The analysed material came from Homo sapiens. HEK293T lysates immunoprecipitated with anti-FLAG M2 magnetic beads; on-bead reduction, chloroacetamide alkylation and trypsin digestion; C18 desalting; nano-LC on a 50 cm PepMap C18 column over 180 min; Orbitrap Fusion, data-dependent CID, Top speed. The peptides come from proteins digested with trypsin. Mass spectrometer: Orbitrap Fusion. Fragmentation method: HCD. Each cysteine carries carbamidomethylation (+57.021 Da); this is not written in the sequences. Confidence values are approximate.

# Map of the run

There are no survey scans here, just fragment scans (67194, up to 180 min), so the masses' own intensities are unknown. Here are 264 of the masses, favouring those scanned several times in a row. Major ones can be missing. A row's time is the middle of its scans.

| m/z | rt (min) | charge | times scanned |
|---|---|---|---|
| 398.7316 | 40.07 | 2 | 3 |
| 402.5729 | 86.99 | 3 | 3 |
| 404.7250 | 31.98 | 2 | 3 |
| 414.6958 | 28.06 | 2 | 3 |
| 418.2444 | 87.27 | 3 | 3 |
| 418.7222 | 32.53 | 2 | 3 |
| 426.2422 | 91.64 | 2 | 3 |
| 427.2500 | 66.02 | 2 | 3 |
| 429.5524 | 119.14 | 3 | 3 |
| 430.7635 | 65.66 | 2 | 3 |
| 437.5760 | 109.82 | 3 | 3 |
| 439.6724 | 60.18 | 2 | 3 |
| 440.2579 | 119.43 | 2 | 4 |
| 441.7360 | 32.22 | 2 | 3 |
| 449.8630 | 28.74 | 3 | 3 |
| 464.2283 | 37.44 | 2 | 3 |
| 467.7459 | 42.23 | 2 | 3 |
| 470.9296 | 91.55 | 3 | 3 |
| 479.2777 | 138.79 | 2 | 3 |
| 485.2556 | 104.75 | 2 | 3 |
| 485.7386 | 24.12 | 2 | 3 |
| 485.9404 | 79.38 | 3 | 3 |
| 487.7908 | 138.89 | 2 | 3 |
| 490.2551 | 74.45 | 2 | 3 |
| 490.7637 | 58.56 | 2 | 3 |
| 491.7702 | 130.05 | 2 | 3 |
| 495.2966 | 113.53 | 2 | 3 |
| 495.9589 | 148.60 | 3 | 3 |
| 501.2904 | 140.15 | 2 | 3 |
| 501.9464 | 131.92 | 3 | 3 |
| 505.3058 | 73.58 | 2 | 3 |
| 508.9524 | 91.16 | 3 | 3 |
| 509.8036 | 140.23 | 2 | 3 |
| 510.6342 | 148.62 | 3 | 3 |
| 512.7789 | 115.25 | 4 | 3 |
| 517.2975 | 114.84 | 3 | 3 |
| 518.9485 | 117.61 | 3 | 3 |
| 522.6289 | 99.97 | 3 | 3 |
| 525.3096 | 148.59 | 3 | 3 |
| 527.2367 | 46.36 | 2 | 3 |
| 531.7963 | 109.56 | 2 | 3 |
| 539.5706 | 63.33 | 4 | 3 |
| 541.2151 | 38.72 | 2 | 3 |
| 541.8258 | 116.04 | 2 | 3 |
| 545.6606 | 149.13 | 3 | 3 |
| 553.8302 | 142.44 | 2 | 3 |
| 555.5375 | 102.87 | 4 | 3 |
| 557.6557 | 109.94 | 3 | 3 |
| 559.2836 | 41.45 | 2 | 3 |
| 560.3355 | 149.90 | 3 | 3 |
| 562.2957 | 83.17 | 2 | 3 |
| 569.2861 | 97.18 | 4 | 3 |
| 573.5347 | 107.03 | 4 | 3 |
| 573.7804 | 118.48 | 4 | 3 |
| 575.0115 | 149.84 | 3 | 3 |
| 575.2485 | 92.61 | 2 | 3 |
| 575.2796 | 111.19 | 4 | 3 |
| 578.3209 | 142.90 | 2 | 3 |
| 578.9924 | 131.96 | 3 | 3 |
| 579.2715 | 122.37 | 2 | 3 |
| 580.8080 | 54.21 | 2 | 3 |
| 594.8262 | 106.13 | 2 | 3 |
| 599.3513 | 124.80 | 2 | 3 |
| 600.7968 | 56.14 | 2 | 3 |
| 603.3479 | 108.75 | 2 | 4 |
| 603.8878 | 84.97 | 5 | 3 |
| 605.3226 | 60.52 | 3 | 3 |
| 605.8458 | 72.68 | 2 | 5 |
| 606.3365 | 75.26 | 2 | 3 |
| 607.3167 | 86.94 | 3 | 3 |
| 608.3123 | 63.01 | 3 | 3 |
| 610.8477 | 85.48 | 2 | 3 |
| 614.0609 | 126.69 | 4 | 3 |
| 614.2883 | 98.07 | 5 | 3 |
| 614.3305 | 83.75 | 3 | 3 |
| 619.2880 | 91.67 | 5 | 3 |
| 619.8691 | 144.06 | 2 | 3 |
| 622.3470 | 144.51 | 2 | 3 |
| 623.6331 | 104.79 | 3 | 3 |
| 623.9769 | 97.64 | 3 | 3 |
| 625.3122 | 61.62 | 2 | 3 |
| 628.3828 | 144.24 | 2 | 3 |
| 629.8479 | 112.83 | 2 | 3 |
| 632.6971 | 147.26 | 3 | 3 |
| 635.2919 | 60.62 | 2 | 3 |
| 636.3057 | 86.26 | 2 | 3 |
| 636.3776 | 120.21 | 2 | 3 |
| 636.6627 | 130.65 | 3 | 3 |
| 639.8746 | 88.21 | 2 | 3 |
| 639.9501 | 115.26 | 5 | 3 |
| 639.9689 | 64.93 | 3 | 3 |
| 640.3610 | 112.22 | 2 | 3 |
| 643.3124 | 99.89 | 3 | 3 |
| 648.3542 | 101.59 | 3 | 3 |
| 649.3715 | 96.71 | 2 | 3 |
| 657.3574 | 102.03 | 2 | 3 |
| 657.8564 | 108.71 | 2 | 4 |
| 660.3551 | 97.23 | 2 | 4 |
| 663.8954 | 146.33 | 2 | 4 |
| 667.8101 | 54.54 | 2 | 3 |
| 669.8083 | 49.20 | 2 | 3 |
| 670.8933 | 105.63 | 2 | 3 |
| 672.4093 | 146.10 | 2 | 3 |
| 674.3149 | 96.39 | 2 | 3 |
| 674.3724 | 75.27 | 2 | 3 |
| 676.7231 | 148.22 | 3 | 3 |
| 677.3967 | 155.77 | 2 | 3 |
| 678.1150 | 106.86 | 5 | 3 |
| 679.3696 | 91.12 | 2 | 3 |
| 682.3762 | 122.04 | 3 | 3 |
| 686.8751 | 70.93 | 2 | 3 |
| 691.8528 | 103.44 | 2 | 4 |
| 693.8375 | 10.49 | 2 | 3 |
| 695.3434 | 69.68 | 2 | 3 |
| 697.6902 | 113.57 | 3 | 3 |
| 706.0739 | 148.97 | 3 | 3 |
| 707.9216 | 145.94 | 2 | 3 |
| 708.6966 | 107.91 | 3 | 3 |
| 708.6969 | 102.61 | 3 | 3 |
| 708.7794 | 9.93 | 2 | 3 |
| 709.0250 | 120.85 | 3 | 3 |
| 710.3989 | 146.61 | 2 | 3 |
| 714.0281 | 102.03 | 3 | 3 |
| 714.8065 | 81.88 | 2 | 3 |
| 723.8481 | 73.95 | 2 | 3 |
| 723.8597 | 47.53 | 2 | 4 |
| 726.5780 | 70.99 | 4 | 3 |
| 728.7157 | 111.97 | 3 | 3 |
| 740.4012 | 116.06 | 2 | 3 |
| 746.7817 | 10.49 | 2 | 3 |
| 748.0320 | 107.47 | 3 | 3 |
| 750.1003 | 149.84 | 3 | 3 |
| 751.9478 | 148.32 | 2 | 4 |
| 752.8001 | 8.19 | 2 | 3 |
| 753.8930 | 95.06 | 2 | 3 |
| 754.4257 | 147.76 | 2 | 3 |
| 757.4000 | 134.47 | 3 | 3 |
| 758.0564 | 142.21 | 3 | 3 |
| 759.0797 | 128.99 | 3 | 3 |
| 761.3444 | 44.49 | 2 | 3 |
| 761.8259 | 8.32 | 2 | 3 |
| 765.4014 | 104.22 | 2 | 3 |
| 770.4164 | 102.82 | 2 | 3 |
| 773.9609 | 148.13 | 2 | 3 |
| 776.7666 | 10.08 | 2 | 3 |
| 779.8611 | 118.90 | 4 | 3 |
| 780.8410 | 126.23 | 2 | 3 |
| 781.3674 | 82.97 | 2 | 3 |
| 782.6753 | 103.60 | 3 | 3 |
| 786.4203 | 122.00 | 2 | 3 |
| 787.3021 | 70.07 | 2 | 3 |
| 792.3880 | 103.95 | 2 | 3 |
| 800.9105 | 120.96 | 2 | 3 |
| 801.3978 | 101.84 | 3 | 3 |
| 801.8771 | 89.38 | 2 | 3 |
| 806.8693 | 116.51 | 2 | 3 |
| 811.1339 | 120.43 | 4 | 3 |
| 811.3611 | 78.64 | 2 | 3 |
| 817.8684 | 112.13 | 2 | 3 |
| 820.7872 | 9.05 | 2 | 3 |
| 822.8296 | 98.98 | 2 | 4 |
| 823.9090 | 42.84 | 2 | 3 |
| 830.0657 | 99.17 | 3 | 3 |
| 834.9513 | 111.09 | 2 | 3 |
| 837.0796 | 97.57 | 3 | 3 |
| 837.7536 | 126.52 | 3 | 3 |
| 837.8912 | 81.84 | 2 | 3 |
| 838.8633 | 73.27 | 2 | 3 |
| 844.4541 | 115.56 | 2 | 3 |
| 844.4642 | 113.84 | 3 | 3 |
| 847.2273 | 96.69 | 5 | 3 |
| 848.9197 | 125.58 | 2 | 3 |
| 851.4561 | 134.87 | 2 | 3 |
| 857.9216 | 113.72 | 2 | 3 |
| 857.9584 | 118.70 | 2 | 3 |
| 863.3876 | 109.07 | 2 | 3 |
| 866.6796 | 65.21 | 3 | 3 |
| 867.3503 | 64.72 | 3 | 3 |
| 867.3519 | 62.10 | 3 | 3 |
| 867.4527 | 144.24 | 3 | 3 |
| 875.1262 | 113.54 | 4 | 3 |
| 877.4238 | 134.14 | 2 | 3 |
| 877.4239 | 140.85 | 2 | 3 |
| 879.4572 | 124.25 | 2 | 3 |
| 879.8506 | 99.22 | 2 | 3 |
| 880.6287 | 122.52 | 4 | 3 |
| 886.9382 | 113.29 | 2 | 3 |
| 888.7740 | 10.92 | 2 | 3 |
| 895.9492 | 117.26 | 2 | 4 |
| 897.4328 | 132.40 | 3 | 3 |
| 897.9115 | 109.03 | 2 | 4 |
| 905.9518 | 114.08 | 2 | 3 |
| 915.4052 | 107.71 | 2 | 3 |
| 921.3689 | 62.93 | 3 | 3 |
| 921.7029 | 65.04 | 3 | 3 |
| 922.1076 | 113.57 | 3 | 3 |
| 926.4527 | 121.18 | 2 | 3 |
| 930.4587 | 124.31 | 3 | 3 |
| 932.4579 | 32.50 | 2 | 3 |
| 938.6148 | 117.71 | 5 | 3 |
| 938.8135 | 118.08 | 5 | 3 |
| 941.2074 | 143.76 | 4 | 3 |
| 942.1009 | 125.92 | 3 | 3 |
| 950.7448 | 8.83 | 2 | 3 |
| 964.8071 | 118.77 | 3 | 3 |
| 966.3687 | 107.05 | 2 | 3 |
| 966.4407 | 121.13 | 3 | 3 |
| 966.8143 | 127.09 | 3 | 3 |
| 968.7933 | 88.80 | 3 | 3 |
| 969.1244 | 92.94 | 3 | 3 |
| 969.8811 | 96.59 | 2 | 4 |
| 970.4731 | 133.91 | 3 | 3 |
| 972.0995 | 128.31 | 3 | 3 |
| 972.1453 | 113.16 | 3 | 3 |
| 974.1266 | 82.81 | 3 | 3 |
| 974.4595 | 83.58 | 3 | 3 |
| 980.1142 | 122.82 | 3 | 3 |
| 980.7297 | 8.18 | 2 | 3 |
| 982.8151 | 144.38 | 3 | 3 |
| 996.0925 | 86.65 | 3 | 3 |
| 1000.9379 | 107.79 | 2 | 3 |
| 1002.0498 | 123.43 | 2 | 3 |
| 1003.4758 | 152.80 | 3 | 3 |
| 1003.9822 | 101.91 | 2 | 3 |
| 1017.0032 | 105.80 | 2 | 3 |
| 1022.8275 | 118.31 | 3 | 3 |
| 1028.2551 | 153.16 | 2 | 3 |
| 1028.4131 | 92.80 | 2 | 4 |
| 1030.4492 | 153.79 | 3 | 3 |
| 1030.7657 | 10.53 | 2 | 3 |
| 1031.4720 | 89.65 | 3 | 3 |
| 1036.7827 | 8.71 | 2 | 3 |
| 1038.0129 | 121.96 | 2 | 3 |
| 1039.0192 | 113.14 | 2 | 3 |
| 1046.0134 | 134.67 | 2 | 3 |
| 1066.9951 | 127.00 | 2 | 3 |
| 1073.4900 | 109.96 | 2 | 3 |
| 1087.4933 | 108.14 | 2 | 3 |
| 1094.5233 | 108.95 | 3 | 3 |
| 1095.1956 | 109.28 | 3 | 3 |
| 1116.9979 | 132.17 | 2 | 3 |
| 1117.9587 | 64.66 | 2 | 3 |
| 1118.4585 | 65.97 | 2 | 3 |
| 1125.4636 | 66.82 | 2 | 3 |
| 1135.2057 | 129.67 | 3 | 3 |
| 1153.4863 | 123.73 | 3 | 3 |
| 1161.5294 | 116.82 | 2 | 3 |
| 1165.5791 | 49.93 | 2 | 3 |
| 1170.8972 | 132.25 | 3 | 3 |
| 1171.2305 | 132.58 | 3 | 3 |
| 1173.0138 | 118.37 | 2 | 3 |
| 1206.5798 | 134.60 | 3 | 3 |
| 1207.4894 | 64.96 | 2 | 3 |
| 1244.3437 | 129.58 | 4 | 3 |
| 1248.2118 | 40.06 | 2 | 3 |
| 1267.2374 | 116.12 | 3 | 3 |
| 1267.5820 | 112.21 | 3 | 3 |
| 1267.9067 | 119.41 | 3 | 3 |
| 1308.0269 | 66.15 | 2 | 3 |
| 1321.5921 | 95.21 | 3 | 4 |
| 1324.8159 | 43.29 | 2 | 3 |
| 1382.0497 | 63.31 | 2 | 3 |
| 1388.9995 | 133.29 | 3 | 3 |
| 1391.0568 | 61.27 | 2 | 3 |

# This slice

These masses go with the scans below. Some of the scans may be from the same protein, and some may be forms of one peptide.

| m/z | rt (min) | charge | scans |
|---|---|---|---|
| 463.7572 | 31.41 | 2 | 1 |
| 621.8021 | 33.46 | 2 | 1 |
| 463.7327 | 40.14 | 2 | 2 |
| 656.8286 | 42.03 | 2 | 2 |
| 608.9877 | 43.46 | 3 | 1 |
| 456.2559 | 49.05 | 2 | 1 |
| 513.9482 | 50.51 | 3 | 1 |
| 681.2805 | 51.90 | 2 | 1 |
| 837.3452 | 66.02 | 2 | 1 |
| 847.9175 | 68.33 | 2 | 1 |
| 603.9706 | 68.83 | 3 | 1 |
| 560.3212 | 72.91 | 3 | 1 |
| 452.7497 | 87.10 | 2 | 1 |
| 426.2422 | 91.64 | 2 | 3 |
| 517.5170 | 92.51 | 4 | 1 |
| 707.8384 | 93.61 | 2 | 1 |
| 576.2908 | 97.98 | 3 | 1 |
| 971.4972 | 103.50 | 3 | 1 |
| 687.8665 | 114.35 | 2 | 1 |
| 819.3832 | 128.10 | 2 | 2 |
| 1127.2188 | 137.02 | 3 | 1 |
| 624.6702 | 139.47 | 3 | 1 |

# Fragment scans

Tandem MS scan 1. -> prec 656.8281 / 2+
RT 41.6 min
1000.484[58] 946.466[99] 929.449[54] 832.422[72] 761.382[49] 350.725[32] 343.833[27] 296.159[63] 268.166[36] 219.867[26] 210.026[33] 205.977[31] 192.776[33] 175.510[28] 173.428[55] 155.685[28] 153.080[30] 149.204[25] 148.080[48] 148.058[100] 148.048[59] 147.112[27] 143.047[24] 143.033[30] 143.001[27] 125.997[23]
ID: (-17.03)-QALANANQDKEK
Chance of being right: 90%
From: Bridge-like lipid transfer protein family member 3A (BLTP3A, Q6BDS2)
Ion assignments:
| m/z | ion |
|---|---|
| 147.112 | y1 |
| 761.382 | y6 |
| 832.422 | y7 |
| 946.466 | y8 |
| 296.159 | b3 |
| 929.449 | y8-NH3 |
| 1000.484 | y9-NH3 |
| 268.166 | a3 |

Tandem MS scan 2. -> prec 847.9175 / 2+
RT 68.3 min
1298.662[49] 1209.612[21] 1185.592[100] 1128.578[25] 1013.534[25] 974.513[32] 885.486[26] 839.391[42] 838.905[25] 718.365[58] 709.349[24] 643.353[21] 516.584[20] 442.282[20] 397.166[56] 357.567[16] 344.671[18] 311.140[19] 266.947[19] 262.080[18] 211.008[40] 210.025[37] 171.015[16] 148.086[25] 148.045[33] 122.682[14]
ID: VCHLGDQLEGVNTPR
Chance of being right: 99%
From: Exocyst complex component 5 (EXOC5, O00471)
Ion assignments:
| m/z | ion |
|---|---|
| 643.353 | y6 |
| 885.486 | y8 |
| 1013.534 | y9 |
| 1128.578 | y10 |
| 1185.592 | y11 |
| 1298.662 | y12 |
| 718.365 | y13++ |
| 397.166 | b3 |
| 709.349 | y13-H2O++ |
| 838.905 | prec-H2O++ |
| 839.391 | prec-NH3++ |

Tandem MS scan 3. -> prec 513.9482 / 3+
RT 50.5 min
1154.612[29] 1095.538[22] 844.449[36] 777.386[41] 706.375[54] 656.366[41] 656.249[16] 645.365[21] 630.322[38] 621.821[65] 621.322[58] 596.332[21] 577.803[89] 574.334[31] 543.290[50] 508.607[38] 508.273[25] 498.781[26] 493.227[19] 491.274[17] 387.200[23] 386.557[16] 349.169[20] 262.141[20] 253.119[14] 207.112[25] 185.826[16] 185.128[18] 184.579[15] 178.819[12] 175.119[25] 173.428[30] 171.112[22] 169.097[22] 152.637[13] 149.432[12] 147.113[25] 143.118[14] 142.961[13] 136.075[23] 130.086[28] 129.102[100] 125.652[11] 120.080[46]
ID: KGISPMNRPPLSDK
Chance of being right: 99%
From: UAP56-interacting factor (FYTTD1, Q96QD9)
Ion assignments:
| m/z | ion |
|---|---|
| 147.113 | y1 |
| 262.141 | y2 |
| 349.169 | y3 |
| 656.366 | y6 |
| 1154.612 | y10 |
| 577.803 | y10++ |
| 621.322 | y11++ |
| 706.375 | y13++ |
| 491.274 | b9++ |
| 596.332 | b11++ |
| 129.102 | y1-H2O |
| 130.086 | y1-NH3 |
| 169.097 | b2-NH3 |
| 508.273 | prec-NH3+++ |
| 508.607 | prec-NH3+++ iso1 |
| 621.821 | y11++ iso1 |

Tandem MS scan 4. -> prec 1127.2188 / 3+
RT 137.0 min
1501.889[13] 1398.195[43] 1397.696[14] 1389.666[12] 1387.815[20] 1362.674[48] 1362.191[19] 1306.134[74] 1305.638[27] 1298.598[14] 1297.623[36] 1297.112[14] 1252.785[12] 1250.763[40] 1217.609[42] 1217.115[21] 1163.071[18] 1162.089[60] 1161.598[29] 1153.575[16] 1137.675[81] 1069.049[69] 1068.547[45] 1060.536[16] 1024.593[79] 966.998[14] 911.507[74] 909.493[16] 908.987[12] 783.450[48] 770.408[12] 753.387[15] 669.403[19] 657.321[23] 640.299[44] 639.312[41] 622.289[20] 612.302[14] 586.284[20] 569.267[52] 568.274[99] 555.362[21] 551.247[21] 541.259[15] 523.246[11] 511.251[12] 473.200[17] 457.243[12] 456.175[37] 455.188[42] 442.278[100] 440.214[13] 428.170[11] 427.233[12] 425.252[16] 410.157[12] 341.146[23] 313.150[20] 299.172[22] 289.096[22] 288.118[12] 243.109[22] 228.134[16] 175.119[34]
ID: ETGANLAICQWGFDDEANHLLLQNNLPAVR
Chance of being right: 99%
From: T-complex protein 1 subunit epsilon (CCT5, P48643)
Ion assignments:
| m/z | ion |
|---|---|
| 175.119 | y1 |
| 442.278 | y4 |
| 555.362 | y5 |
| 669.403 | y6 |
| 783.450 | y7 |
| 911.507 | y8 |
| 1024.593 | y9 |
| 1137.675 | y10 |
| 1250.763 | y11 |
| 1387.815 | y12 |
| 908.987 | y16++ |
| 1068.547 | y19++ |
| 1161.598 | y20++ |
| 1305.638 | y22++ |
| 1397.696 | y24++ |
| 288.118 | b3 |
| 473.200 | b5 |
| 586.284 | b6 |
| 657.321 | b7 |
| 770.408 | b8 |
| 425.252 | y4-NH3 |
| 1217.115 | y21-NH3++ |
| 1297.112 | y22-NH3++ |
| 341.146 | b4-H2O |
| 455.188 | b5-H2O |
| 456.175 | b5-NH3 |
| 568.274 | b6-H2O |
| 639.312 | b7-H2O |
| 640.299 | b7-NH3 |
| 753.387 | b8-NH3 |
| 228.134 | internal NL |
| 243.109 | internal QN |
| 289.096 | internal CQ |
| 299.172 | internal ANL |
| 909.493 | y16++ iso1 |
| 1069.049 | y19++ iso1 |
| 1162.089 | y20++ iso1 |
| 1217.609 | y21-NH3++ iso1 |
| 1297.623 | y22-NH3++ iso1 |
| 1306.134 | y22++ iso1 |
| 1398.195 | y24++ iso1 |

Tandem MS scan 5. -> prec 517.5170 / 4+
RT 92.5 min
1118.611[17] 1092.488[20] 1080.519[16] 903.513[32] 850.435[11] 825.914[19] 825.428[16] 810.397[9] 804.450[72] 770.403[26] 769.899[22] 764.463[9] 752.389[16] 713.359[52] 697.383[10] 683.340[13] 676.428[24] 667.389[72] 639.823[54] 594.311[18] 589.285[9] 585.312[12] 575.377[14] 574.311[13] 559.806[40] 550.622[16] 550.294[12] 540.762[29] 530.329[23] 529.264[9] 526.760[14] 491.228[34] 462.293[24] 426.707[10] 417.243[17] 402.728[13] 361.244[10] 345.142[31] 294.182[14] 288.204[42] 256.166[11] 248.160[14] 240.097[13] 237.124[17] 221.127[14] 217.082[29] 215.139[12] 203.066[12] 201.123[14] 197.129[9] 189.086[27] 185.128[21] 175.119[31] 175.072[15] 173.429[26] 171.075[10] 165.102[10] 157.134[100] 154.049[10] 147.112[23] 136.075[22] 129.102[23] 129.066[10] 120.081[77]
ID: AISEQLFCSQVHHLEIR
Chance of being right: 99%
From: UDP-N-acetylglucosamine transferase subunit ALG13 (ALG13, Q9NP73)
Ion assignments:
| m/z | ion |
|---|---|
| 175.119 | y1 |
| 288.204 | y2 |
| 417.243 | y3 |
| 530.329 | y4 |
| 667.389 | y5 |
| 804.450 | y6 |
| 402.728 | y6++ |
| 903.513 | y7 |
| 1118.611 | y9 |
| 559.806 | y9++ |
| 639.823 | y10++ |
| 713.359 | y11++ |
| 769.899 | y12++ |
| 185.128 | b2 |
| 529.264 | b5 |
| 825.914 | b14++ |
| 825.428 | y13-NH3++ |
| 157.134 | a2 |
| 189.086 | internal SE-CO |
| 201.123 | internal IS |
| 217.082 | internal SE |
| 345.142 | internal SEQ |
| 120.081 | imm. F |
| 770.403 | y12++ iso1 |

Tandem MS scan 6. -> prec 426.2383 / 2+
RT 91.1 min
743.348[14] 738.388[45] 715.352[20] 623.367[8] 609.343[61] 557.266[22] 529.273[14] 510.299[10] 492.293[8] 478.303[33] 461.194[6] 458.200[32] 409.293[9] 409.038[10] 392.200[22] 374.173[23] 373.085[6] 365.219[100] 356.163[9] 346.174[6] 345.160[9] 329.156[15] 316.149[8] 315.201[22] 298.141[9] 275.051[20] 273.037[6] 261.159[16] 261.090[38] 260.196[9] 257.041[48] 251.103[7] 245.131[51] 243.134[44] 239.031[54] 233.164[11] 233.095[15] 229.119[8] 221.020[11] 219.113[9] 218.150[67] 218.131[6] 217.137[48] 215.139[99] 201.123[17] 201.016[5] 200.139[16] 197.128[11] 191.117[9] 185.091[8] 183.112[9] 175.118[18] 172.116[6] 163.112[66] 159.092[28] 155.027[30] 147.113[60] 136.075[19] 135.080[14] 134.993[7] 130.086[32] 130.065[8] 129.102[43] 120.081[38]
ID: LEMIFAK
Chance of being right: 99%
From: Isoform 3 of CLIP-associating protein 2 (CLASP2, O75122-3)
Ion assignments:
| m/z | ion |
|---|---|
| 147.113 | y1 |
| 218.150 | y2 |
| 365.219 | y3 |
| 478.303 | y4 |
| 609.343 | y5 |
| 738.388 | y6 |
| 243.134 | b2 |
| 374.173 | b3 |
| 129.102 | y1-H2O |
| 130.086 | y1-NH3 |
| 200.139 | y2-H2O |
| 201.123 | y2-NH3 |
| 356.163 | b3-H2O |
| 215.139 | a2 |
| 191.117 | internal FA-CO |
| 217.137 | internal MI-CO |
| 219.113 | internal FA |
| 233.095 | internal EM-CO |
| 233.164 | internal IF-CO |
| 245.131 | internal MI |
| 261.090 | internal EM |
| 261.159 | internal IF |
| 392.200 | internal MIF |
| 120.081 | imm. F |

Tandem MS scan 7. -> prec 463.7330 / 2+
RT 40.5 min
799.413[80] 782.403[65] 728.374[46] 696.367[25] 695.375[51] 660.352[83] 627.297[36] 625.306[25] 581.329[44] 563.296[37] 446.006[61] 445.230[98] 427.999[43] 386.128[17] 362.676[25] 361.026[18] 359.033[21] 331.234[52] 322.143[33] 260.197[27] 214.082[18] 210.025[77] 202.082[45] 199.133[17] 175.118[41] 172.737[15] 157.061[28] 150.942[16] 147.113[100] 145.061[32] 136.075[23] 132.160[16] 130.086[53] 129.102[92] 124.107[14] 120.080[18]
ID: GSSNSYAIK
Chance of being right: 99%
From: Small ribosomal subunit protein uS7 (RPS5, P46782)
Ion assignments:
| m/z | ion |
|---|---|
| 147.113 | y1 |
| 260.197 | y2 |
| 331.234 | y3 |
| 581.329 | y5 |
| 695.375 | y6 |
| 782.403 | y7 |
| 145.061 | b2 |
| 129.102 | y1-H2O |
| 130.086 | y1-NH3 |
| 214.082 | b3-H2O |
| 136.075 | imm. Y |

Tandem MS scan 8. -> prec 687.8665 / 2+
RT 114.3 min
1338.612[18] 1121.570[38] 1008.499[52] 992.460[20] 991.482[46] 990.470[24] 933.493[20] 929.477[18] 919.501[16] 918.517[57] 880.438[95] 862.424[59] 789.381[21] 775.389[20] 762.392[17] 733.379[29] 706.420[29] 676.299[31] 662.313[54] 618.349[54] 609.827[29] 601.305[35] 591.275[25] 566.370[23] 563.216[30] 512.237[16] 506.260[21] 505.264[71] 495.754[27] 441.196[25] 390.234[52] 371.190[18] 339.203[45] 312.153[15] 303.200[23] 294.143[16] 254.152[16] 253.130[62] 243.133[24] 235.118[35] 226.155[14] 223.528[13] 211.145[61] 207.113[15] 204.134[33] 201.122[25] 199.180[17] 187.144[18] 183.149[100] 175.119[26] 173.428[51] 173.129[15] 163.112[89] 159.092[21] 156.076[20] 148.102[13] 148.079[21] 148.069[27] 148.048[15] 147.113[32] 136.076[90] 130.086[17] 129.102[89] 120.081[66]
ID: GVPLQFDIN(+0.98)SVGK
Chance of being right: 99%
From: UAP56-interacting factor (FYTTD1, Q96QD9)
Ion assignments:
| m/z | ion |
|---|---|
| 147.113 | y1 |
| 204.134 | y2 |
| 303.200 | y3 |
| 390.234 | y4 |
| 505.264 | y5 |
| 618.349 | y6 |
| 733.379 | y7 |
| 880.438 | y8 |
| 1008.499 | y9 |
| 1121.570 | y10 |
| 609.827 | y11++ |
| 254.152 | b3 |
| 130.086 | y1-NH3 |
| 862.424 | y8-H2O |
| 990.470 | y9-H2O |
| 991.482 | y9-NH3 |
| 495.754 | y9-H2O++ |
| 601.305 | y11-NH3++ |
| 129.102 | a2 |
| 226.155 | a3 |
| 183.149 | internal PL-CO |
| 211.145 | internal PL |
| 339.203 | internal PLQ |
| 120.081 | imm. F |

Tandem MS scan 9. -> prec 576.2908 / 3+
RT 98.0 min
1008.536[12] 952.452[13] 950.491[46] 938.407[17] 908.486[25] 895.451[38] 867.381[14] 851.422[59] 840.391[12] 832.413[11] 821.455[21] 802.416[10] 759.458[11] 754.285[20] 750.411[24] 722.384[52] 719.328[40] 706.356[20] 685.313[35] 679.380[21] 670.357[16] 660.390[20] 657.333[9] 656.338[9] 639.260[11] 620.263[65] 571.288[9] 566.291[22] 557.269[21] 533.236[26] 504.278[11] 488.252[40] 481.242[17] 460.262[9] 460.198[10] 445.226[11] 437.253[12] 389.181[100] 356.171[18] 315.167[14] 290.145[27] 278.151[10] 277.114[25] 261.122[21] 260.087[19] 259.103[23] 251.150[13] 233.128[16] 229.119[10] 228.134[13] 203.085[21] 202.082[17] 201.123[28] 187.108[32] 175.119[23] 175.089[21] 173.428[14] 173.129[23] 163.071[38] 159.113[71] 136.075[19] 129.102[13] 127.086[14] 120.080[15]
ID: AFHPTMPLIVSGADDR
Chance of being right: 99%
From: Coatomer subunit alpha (COPA, P53621)
Ion assignments:
| m/z | ion |
|---|---|
| 175.119 | y1 |
| 290.145 | y2 |
| 533.236 | y5 |
| 620.263 | y6 |
| 719.328 | y7 |
| 832.413 | y8 |
| 356.171 | b3 |
| 685.313 | b6 |
| 895.451 | b8 |
| 1008.536 | b9 |
| 315.167 | internal VSGA |
| 120.080 | imm. F |

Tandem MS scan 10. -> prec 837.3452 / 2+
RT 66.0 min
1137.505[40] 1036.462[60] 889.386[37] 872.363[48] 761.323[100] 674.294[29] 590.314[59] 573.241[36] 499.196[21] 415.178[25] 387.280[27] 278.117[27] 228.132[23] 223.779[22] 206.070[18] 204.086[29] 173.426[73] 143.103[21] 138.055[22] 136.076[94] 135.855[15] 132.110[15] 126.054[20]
ID: YGDGGSTFQSTTGHCV
Chance of being right: 99%
From: Heterogeneous nuclear ribonucleoprotein H (HNRNPH1, P31943)
Ion assignments:
| m/z | ion |
|---|---|
| 278.117 | y2 |
| 415.178 | y3 |
| 573.241 | y5 |
| 674.294 | y6 |
| 761.323 | y7 |
| 889.386 | y8 |
| 1036.462 | y9 |
| 1137.505 | y10 |
| 872.363 | y8-NH3 |
| 136.076 | imm. Y |

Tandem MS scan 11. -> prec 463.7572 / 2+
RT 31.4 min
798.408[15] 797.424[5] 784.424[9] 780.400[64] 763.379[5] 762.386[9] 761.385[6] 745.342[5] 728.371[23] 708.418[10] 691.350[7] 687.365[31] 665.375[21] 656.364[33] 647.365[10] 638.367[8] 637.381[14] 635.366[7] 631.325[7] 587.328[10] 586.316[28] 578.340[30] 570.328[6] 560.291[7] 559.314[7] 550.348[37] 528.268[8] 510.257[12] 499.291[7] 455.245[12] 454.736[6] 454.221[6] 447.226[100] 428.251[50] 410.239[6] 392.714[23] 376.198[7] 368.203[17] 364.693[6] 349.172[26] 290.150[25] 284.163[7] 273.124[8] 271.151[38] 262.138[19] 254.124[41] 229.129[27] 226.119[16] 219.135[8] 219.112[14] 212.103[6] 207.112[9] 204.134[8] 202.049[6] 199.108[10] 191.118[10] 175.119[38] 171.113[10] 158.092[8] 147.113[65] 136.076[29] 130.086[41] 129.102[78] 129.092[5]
Compared with scan 3, the neutral mass is about 613.32 Da lighter. Recurring here: that scan's y1, y2, y3 and y6.
ID: NRPPLSDK
Chance of being right: 98%
From: UAP56-interacting factor (FYTTD1, Q96QD9)
Ion assignments:
| m/z | ion |
|---|---|
| 147.113 | y1 |
| 262.138 | y2 |
| 349.172 | y3 |
| 559.314 | y5 |
| 656.364 | y6 |
| 271.151 | b2 |
| 368.203 | b3 |
| 578.340 | b5 |
| 665.375 | b6 |
| 780.400 | b7 |
| 129.102 | y1-H2O |
| 130.086 | y1-NH3 |
| 254.124 | b2-NH3 |
| 647.365 | b6-H2O |
| 762.386 | b7-H2O |
| 763.379 | b7-NH3 |
| 550.348 | a5 |
| 637.381 | a6 |
| 455.245 | prec-NH3++ |
| 510.257 | internal PPLSD |

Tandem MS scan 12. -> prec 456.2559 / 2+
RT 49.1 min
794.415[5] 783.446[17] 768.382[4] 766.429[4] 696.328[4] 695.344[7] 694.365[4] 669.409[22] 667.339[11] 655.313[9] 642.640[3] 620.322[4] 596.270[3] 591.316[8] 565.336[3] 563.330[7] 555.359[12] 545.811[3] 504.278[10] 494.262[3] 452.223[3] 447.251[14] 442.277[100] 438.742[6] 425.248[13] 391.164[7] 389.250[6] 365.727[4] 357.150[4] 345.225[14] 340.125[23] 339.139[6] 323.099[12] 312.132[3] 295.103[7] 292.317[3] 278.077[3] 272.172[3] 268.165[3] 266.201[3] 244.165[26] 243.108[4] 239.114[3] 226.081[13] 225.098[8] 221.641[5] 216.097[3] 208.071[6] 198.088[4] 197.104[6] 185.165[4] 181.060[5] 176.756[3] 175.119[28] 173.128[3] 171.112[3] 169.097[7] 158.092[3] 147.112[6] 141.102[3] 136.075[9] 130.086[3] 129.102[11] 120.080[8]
Relative to scan 4, the neutral mass is about 2468.14 Da lighter. Recurring here: scan 4's y1, y4, y5, y6 and y7.
ID: QNNLPAVR
Chance of being right: 99%
From: T-complex protein 1 subunit epsilon (CCT5, P48643)
Ion assignments:
| m/z | ion |
|---|---|
| 175.119 | y1 |
| 345.225 | y3 |
| 442.277 | y4 |
| 221.641 | y4++ |
| 555.359 | y5 |
| 669.409 | y6 |
| 783.446 | y7 |
| 243.108 | b2 |
| 357.150 | b3 |
| 158.092 | y1-NH3 |
| 425.248 | y4-NH3 |
| 766.429 | y7-NH3 |
| 225.098 | b2-H2O |
| 226.081 | b2-NH3 |
| 339.139 | b3-H2O |
| 340.125 | b3-NH3 |
| 452.223 | b4-H2O |
| 620.322 | b6-H2O |
| 447.251 | prec-H2O++ |
| 141.102 | internal PA-CO |
| 169.097 | internal PA |
| 171.112 | internal AV |
| 268.165 | internal PAV |

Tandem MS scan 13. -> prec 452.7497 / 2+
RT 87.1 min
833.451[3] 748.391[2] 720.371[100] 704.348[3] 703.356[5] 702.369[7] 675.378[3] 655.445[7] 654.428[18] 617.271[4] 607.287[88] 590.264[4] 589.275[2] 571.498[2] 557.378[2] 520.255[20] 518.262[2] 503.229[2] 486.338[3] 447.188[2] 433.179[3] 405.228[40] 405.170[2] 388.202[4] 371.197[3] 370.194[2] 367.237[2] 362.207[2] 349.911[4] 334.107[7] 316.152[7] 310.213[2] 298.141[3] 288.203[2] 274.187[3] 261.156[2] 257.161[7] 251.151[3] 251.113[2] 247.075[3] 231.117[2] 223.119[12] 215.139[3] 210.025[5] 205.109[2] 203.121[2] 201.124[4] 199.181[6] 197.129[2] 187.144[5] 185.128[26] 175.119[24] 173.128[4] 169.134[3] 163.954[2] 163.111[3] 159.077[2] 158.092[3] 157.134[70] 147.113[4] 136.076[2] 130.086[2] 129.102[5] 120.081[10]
ID: ALLSDMVR
Chance of being right: 99%
From: Transcription elongation regulator 1 (TCERG1, O14776)
Ion assignments:
| m/z | ion |
|---|---|
| 175.119 | y1 |
| 274.187 | y2 |
| 405.228 | y3 |
| 520.255 | y4 |
| 607.287 | y5 |
| 720.371 | y6 |
| 833.451 | y7 |
| 185.128 | b2 |
| 158.092 | y1-NH3 |
| 257.161 | y2-NH3 |
| 388.202 | y3-NH3 |
| 503.229 | y4-NH3 |
| 589.275 | y5-H2O |
| 590.264 | y5-NH3 |
| 367.237 | b4-H2O |
| 157.134 | a2 |
| 173.128 | internal LS-CO |
| 201.124 | internal LS |
| 203.121 | internal MV-CO |
| 231.117 | internal MV |
| 247.075 | internal DM |
| 298.141 | internal LSD-H2O |
| 316.152 | internal LSD |
| 334.107 | internal SDM |
| 433.179 | internal SDMV |
| 447.188 | internal LSDM |

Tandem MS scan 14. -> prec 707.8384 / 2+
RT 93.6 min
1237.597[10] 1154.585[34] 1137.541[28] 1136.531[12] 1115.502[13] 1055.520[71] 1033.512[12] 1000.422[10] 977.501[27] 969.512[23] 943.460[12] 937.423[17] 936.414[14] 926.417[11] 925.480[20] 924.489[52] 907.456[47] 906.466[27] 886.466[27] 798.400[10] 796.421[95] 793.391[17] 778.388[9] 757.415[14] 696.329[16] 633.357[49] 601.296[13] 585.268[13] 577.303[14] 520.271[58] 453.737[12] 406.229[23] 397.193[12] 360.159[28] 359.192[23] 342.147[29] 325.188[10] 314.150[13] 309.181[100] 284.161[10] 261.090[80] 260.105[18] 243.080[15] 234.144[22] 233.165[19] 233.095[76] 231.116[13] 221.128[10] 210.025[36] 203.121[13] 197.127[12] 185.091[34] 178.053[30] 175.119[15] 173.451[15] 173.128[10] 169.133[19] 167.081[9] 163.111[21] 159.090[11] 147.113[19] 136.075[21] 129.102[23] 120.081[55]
ID: EMVMQYINTASK
Chance of being right: 99%
From: Protein diaphanous homolog 3 (DIAPH3, Q9NSV4)
Ion assignments:
| m/z | ion |
|---|---|
| 147.113 | y1 |
| 234.144 | y2 |
| 406.229 | y4 |
| 520.271 | y5 |
| 633.357 | y6 |
| 796.421 | y7 |
| 924.489 | y8 |
| 1055.520 | y9 |
| 1154.585 | y10 |
| 261.090 | b2 |
| 360.159 | b3 |
| 129.102 | y1-H2O |
| 906.466 | y8-H2O |
| 907.456 | y8-NH3 |
| 453.737 | y8-H2O++ |
| 243.080 | b2-H2O |
| 342.147 | b3-H2O |
| 233.095 | a2 |
| 203.121 | internal MV-CO |
| 231.116 | internal MV |
| 260.105 | internal MQ |
| 136.075 | imm. Y |

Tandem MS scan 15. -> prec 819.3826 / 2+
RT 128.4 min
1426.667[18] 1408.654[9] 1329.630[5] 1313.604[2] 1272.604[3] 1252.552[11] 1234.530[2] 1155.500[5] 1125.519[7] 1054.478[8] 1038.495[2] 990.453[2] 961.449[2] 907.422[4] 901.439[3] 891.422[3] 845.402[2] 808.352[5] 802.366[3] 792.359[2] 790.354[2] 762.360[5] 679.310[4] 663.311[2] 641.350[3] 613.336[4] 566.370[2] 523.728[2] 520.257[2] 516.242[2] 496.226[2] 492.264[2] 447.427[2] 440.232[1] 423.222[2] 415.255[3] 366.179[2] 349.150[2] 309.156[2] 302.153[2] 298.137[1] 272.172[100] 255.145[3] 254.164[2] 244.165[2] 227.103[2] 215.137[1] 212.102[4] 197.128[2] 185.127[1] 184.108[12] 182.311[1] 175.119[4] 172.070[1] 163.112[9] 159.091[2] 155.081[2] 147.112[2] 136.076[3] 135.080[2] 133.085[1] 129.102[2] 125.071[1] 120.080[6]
ID: no reliable match

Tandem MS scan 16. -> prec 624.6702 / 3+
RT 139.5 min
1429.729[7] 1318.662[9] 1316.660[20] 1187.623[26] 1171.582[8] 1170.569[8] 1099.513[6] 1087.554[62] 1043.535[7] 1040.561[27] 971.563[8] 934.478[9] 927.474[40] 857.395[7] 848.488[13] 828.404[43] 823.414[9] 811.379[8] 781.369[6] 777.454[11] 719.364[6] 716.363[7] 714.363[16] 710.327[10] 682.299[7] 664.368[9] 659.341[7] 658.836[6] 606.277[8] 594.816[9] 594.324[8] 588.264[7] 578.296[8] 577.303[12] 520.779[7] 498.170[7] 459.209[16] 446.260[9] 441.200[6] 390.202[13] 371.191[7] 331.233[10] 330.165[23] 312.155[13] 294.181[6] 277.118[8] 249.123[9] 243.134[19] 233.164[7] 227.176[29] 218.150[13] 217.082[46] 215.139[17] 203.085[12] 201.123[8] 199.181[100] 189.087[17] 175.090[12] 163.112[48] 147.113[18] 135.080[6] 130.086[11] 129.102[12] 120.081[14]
ID: LLSEIEFLVNHMDLAK
Chance of being right: 99%
From: Exocyst complex component 1 (EXOC1, Q9NV70)
Ion assignments:
| m/z | ion |
|---|---|
| 147.113 | y1 |
| 218.150 | y2 |
| 331.233 | y3 |
| 446.260 | y4 |
| 577.303 | y5 |
| 714.363 | y6 |
| 828.404 | y7 |
| 927.474 | y8 |
| 1040.561 | y9 |
| 520.779 | y9++ |
| 1187.623 | y10 |
| 594.324 | y10++ |
| 1316.660 | y11 |
| 658.836 | y11++ |
| 1429.729 | y12 |
| 823.414 | y14++ |
| 227.176 | b2 |
| 129.102 | y1-H2O |
| 130.086 | y1-NH3 |
| 201.123 | y2-NH3 |
| 811.379 | y7-NH3 |
| 199.181 | a2 |
| 189.087 | internal SE-CO |
| 215.139 | internal EI-CO |
| 217.082 | internal SE |
| 243.134 | internal EI |
| 249.123 | internal EF-CO |
| 277.118 | internal EF |
| 312.155 | internal LSE-H2O |
| 330.165 | internal LSE |
| 390.202 | internal IEF |
| 459.209 | internal SEIE |
| 120.081 | imm. F |
| 659.341 | y11++ iso1 |

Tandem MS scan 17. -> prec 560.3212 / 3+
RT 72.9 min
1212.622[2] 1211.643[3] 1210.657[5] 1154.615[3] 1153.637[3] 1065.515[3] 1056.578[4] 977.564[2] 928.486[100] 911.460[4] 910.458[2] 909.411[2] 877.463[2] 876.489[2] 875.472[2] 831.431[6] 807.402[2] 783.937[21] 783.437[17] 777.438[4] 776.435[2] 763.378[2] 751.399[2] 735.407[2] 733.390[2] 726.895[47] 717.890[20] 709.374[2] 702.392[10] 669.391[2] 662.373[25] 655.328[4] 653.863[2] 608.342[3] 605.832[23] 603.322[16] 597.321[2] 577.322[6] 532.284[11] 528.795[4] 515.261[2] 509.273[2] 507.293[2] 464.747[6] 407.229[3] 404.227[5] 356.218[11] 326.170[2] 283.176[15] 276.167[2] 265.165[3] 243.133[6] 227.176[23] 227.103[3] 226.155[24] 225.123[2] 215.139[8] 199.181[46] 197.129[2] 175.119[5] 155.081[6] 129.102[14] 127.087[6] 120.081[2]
ID: LLELGPKPEVAQQTR
Chance of being right: 99%
From: Coatomer subunit alpha (COPA, P53621)
Ion assignments:
| m/z | ion |
|---|---|
| 175.119 | y1 |
| 276.167 | y2 |
| 404.227 | y3 |
| 532.284 | y4 |
| 603.322 | y5 |
| 702.392 | y6 |
| 831.431 | y7 |
| 928.486 | y8 |
| 464.747 | y8++ |
| 1056.578 | y9 |
| 528.795 | y9++ |
| 1153.637 | y10 |
| 577.322 | y10++ |
| 1210.657 | y11 |
| 605.832 | y11++ |
| 662.373 | y12++ |
| 726.895 | y13++ |
| 783.437 | y14++ |
| 227.176 | b2 |
| 356.218 | b3 |
| 977.564 | b9 |
| 515.261 | y4-NH3 |
| 911.460 | y8-NH3 |
| 597.321 | y11-NH3++ |
| 653.863 | y12-NH3++ |
| 717.890 | y13-H2O++ |
| 199.181 | a2 |
| 127.087 | internal GP-CO |
| 155.081 | internal GP |
| 215.139 | internal LE-CO |
| 225.123 | internal LE-H2O |
| 226.155 | internal PK |
| 227.103 | internal PE |
| 243.133 | internal LE |
| 283.176 | internal GPK |
| 326.170 | internal PEV |
| 783.937 | y14++ iso1 |

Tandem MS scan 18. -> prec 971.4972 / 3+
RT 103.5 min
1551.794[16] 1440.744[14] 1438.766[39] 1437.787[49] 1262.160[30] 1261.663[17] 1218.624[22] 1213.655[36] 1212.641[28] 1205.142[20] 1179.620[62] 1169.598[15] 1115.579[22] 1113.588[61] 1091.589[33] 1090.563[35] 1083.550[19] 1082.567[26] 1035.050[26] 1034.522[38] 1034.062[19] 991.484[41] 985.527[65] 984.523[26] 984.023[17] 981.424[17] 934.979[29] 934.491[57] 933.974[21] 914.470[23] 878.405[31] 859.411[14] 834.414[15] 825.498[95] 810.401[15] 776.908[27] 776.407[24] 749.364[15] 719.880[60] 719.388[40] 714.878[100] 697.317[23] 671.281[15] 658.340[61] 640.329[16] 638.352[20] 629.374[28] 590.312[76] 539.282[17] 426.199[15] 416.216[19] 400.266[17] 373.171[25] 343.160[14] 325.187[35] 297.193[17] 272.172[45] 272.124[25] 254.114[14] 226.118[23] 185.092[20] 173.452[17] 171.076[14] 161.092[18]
ID: TSTTNGGILTVSIDN(+0.98)PGAVQCPVTQKPR
Chance of being right: 55%
Other candidates: TSTTN(+0.98)GGILTVSIDNPGAVQCPVTQKPR (confidence 20%)
Positional isomers that this scan does not fully resolve.
From: UAP56-interacting factor (FYTTD1, Q96QD9), if the peptide is right
Ion assignments (first sequence):
| m/z | ion |
|---|---|
| 272.172 | y2 |
| 400.266 | y3 |
| 629.374 | y5 |
| 825.498 | y7 |
| 985.527 | y8 |
| 1113.588 | y9 |
| 1212.641 | y10 |
| 1437.787 | y13 |
| 719.388 | y13++ |
| 776.908 | y14++ |
| 834.414 | y15++ |
| 984.023 | y18++ |
| 1034.522 | y19++ |
| 1261.663 | y24++ |
| 1082.567 | y20-NH3++ |
| 171.076 | b2-H2O |
| 272.124 | b3-H2O |
| 373.171 | b4-H2O |
| 1115.579 | b12-NH3 |
| 161.092 | a2 |
| 226.118 | internal PGA |
| 325.187 | internal PGAV |
| 984.523 | y18++ iso1 |
| 1262.160 | y24++ iso1 |

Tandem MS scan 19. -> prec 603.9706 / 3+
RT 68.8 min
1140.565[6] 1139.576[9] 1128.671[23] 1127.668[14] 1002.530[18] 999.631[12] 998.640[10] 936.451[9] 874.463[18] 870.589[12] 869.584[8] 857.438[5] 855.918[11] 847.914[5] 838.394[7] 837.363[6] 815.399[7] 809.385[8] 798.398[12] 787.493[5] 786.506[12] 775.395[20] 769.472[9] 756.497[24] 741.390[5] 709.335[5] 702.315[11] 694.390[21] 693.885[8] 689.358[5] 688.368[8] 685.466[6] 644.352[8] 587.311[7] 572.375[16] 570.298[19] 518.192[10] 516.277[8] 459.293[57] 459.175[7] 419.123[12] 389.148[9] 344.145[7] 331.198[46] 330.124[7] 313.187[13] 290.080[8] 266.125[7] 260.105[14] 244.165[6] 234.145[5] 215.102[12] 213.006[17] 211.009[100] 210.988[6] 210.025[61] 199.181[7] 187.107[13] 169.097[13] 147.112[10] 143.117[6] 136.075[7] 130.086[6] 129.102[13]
ID: VDDLDIHQVSTAGQPSK
Chance of being right: 99%
From: Bridge-like lipid transfer protein family member 3A (BLTP3A, Q6BDS2)
Ion assignments:
| m/z | ion |
|---|---|
| 147.112 | y1 |
| 234.145 | y2 |
| 331.198 | y3 |
| 516.277 | y5 |
| 587.311 | y6 |
| 688.368 | y7 |
| 775.395 | y8 |
| 874.463 | y9 |
| 1002.530 | y10 |
| 1139.576 | y11 |
| 570.298 | y11++ |
| 798.398 | y15++ |
| 855.918 | y16++ |
| 215.102 | b2 |
| 330.124 | b3 |
| 936.451 | b8 |
| 129.102 | y1-H2O |
| 130.086 | y1-NH3 |
| 313.187 | y3-H2O |
| 857.438 | y9-NH3 |
| 187.107 | a2 |
| 344.145 | internal DDL |
| 459.175 | internal DDLD |

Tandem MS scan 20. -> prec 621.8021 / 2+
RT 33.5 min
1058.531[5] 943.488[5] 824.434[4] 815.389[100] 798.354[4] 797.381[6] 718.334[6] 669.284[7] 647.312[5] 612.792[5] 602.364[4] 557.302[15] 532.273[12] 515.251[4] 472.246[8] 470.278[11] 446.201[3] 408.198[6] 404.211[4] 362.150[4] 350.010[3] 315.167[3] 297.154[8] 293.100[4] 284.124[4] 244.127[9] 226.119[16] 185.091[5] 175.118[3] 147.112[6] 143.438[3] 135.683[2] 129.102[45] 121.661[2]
ID: (+42.01)-AADKPADQGAEK
Chance of being right: 99%
From: CCR4-NOT transcription complex subunit 10 (CNOT10, Q9H9A5)
Ion assignments:
| m/z | ion |
|---|---|
| 147.112 | y1 |
| 404.211 | y4 |
| 532.273 | y5 |
| 647.312 | y6 |
| 718.334 | y7 |
| 815.389 | y8 |
| 408.198 | y8++ |
| 943.488 | y9 |
| 472.246 | y9++ |
| 1058.531 | y10 |
| 185.091 | b2 |
| 129.102 | y1-H2O |
| 515.251 | y5-NH3 |
| 797.381 | y8-H2O |
| 798.354 | y8-NH3 |
| 612.792 | prec-H2O++ |
| 244.127 | internal DK |
| 284.124 | internal PAD |
| 315.167 | internal ADK |

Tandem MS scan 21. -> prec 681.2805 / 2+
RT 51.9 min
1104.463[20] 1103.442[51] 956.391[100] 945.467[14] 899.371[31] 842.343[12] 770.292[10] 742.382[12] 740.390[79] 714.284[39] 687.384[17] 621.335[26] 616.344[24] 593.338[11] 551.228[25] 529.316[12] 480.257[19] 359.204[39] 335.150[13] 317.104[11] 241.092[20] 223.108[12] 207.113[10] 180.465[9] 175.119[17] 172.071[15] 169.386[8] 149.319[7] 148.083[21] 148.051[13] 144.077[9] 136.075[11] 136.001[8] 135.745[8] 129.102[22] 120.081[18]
ID: NGSFGGQYSECR
Chance of being right: 99%
From: A-kinase anchor protein 8 (AKAP8, O43823)
Ion assignments:
| m/z | ion |
|---|---|
| 175.119 | y1 |
| 335.150 | y2 |
| 551.228 | y4 |
| 714.284 | y5 |
| 842.343 | y6 |
| 899.371 | y7 |
| 956.391 | y8 |
| 1103.442 | y9 |
| 172.071 | b2 |
| 241.092 | b3-H2O |
| 144.077 | a2 |
| 120.081 | imm. F |
| 136.075 | imm. Y |

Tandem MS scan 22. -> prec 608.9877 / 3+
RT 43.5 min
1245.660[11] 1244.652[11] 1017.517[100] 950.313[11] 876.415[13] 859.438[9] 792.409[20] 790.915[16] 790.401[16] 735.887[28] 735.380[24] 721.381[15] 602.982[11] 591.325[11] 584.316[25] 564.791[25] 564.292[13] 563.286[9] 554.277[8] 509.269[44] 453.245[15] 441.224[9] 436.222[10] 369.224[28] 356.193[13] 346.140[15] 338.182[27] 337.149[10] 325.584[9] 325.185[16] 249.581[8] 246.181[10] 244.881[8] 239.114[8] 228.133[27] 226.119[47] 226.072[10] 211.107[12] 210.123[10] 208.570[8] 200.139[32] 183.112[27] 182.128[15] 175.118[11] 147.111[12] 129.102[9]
ID: QVQPQVQPQAHSQPPR
Chance of being right: 99%
From: Cip1-interacting zinc finger protein (CIZ1, Q9ULV3)
Ion assignments:
| m/z | ion |
|---|---|
| 175.118 | y1 |
| 369.224 | y3 |
| 584.316 | y5 |
| 721.381 | y6 |
| 792.409 | y7 |
| 1017.517 | y9 |
| 509.269 | y9++ |
| 1244.652 | y11 |
| 735.380 | y13++ |
| 228.133 | b2 |
| 356.193 | b3 |
| 453.245 | b4 |
| 564.292 | y10-H2O++ |
| 564.791 | y10-NH3++ |
| 790.401 | y14-H2O++ |
| 790.915 | y14-NH3++ |
| 210.123 | b2-H2O |
| 211.107 | b2-NH3 |
| 338.182 | b3-H2O |
| 436.222 | b4-NH3 |
| 563.286 | b5-H2O |
| 200.139 | a2 |
| 602.982 | prec-H2O+++ |
| 226.119 | internal QP |
| 325.185 | internal VQP |
| 735.887 | y13++ iso1 |
| 1245.660 | y11 iso1 |

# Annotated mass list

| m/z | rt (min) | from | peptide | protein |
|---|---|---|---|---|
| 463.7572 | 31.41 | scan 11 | NRPPLSDK | FYTTD1 |
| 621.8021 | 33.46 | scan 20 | (+42.01)-AADKPADQGAEK | CNOT10 |
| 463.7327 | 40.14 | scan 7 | GSSNSYAIK | RPS5 |
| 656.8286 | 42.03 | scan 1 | (-17.03)-QALANANQDKEK | BLTP3A |
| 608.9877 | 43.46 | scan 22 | QVQPQVQPQAHSQPPR | CIZ1 |
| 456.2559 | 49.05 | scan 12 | QNNLPAVR | CCT5 |
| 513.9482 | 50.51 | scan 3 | KGISPMNRPPLSDK | FYTTD1 |
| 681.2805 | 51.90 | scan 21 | NGSFGGQYSECR | AKAP8 |
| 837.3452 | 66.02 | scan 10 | YGDGGSTFQSTTGHCV | HNRNPH1 |
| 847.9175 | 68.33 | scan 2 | VCHLGDQLEGVNTPR | EXOC5 |
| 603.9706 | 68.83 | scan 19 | VDDLDIHQVSTAGQPSK | BLTP3A |
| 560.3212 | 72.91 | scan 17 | LLELGPKPEVAQQTR | COPA |
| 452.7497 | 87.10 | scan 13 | ALLSDMVR | TCERG1 |
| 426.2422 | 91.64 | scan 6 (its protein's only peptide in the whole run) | LEMIFAK | CLASP2 (rests on one peptide) |
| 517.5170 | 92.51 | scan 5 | AISEQLFCSQVHHLEIR | ALG13 |
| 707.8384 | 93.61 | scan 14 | EMVMQYINTASK | DIAPH3 |
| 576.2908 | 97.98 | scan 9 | AFHPTMPLIVSGADDR | COPA |
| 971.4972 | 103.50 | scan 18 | TSTTNGGILTVSIDN(+0.98)PGAVQCPVTQKPR (uncertain) | FYTTD1, if the peptide is right |
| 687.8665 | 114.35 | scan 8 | GVPLQFDIN(+0.98)SVGK | FYTTD1 |
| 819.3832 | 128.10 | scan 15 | no label | - |
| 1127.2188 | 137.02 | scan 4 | ETGANLAICQWGFDDEANHLLLQNNLPAVR | CCT5 |
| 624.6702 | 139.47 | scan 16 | LLSEIEFLVNHMDLAK | EXOC1 |

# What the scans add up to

- Scans 1 and 19: 2 peptides of Bridge-like lipid transfer protein family member 3A (BLTP3A, Q6BDS2). These scans cover residues 470-486 and 1415-1426 of its 1440 residues.
- Scans 3, 8 and 11: 3 peptides of UAP56-interacting factor (FYTTD1, Q96QD9). These scans cover residues 115-128 and 273-285 of its 318 residues. Scan 18 may belong here too.
- Scans 4 and 12: 2 peptides of T-complex protein 1 subunit epsilon (CCT5, P48643). These scans cover residues 294-323 of its 541 residues.
- Scans 9 and 17: 2 peptides of Coatomer subunit alpha (COPA, P53621). These scans cover residues 212-227 and 1128-1142 of its 1224 residues.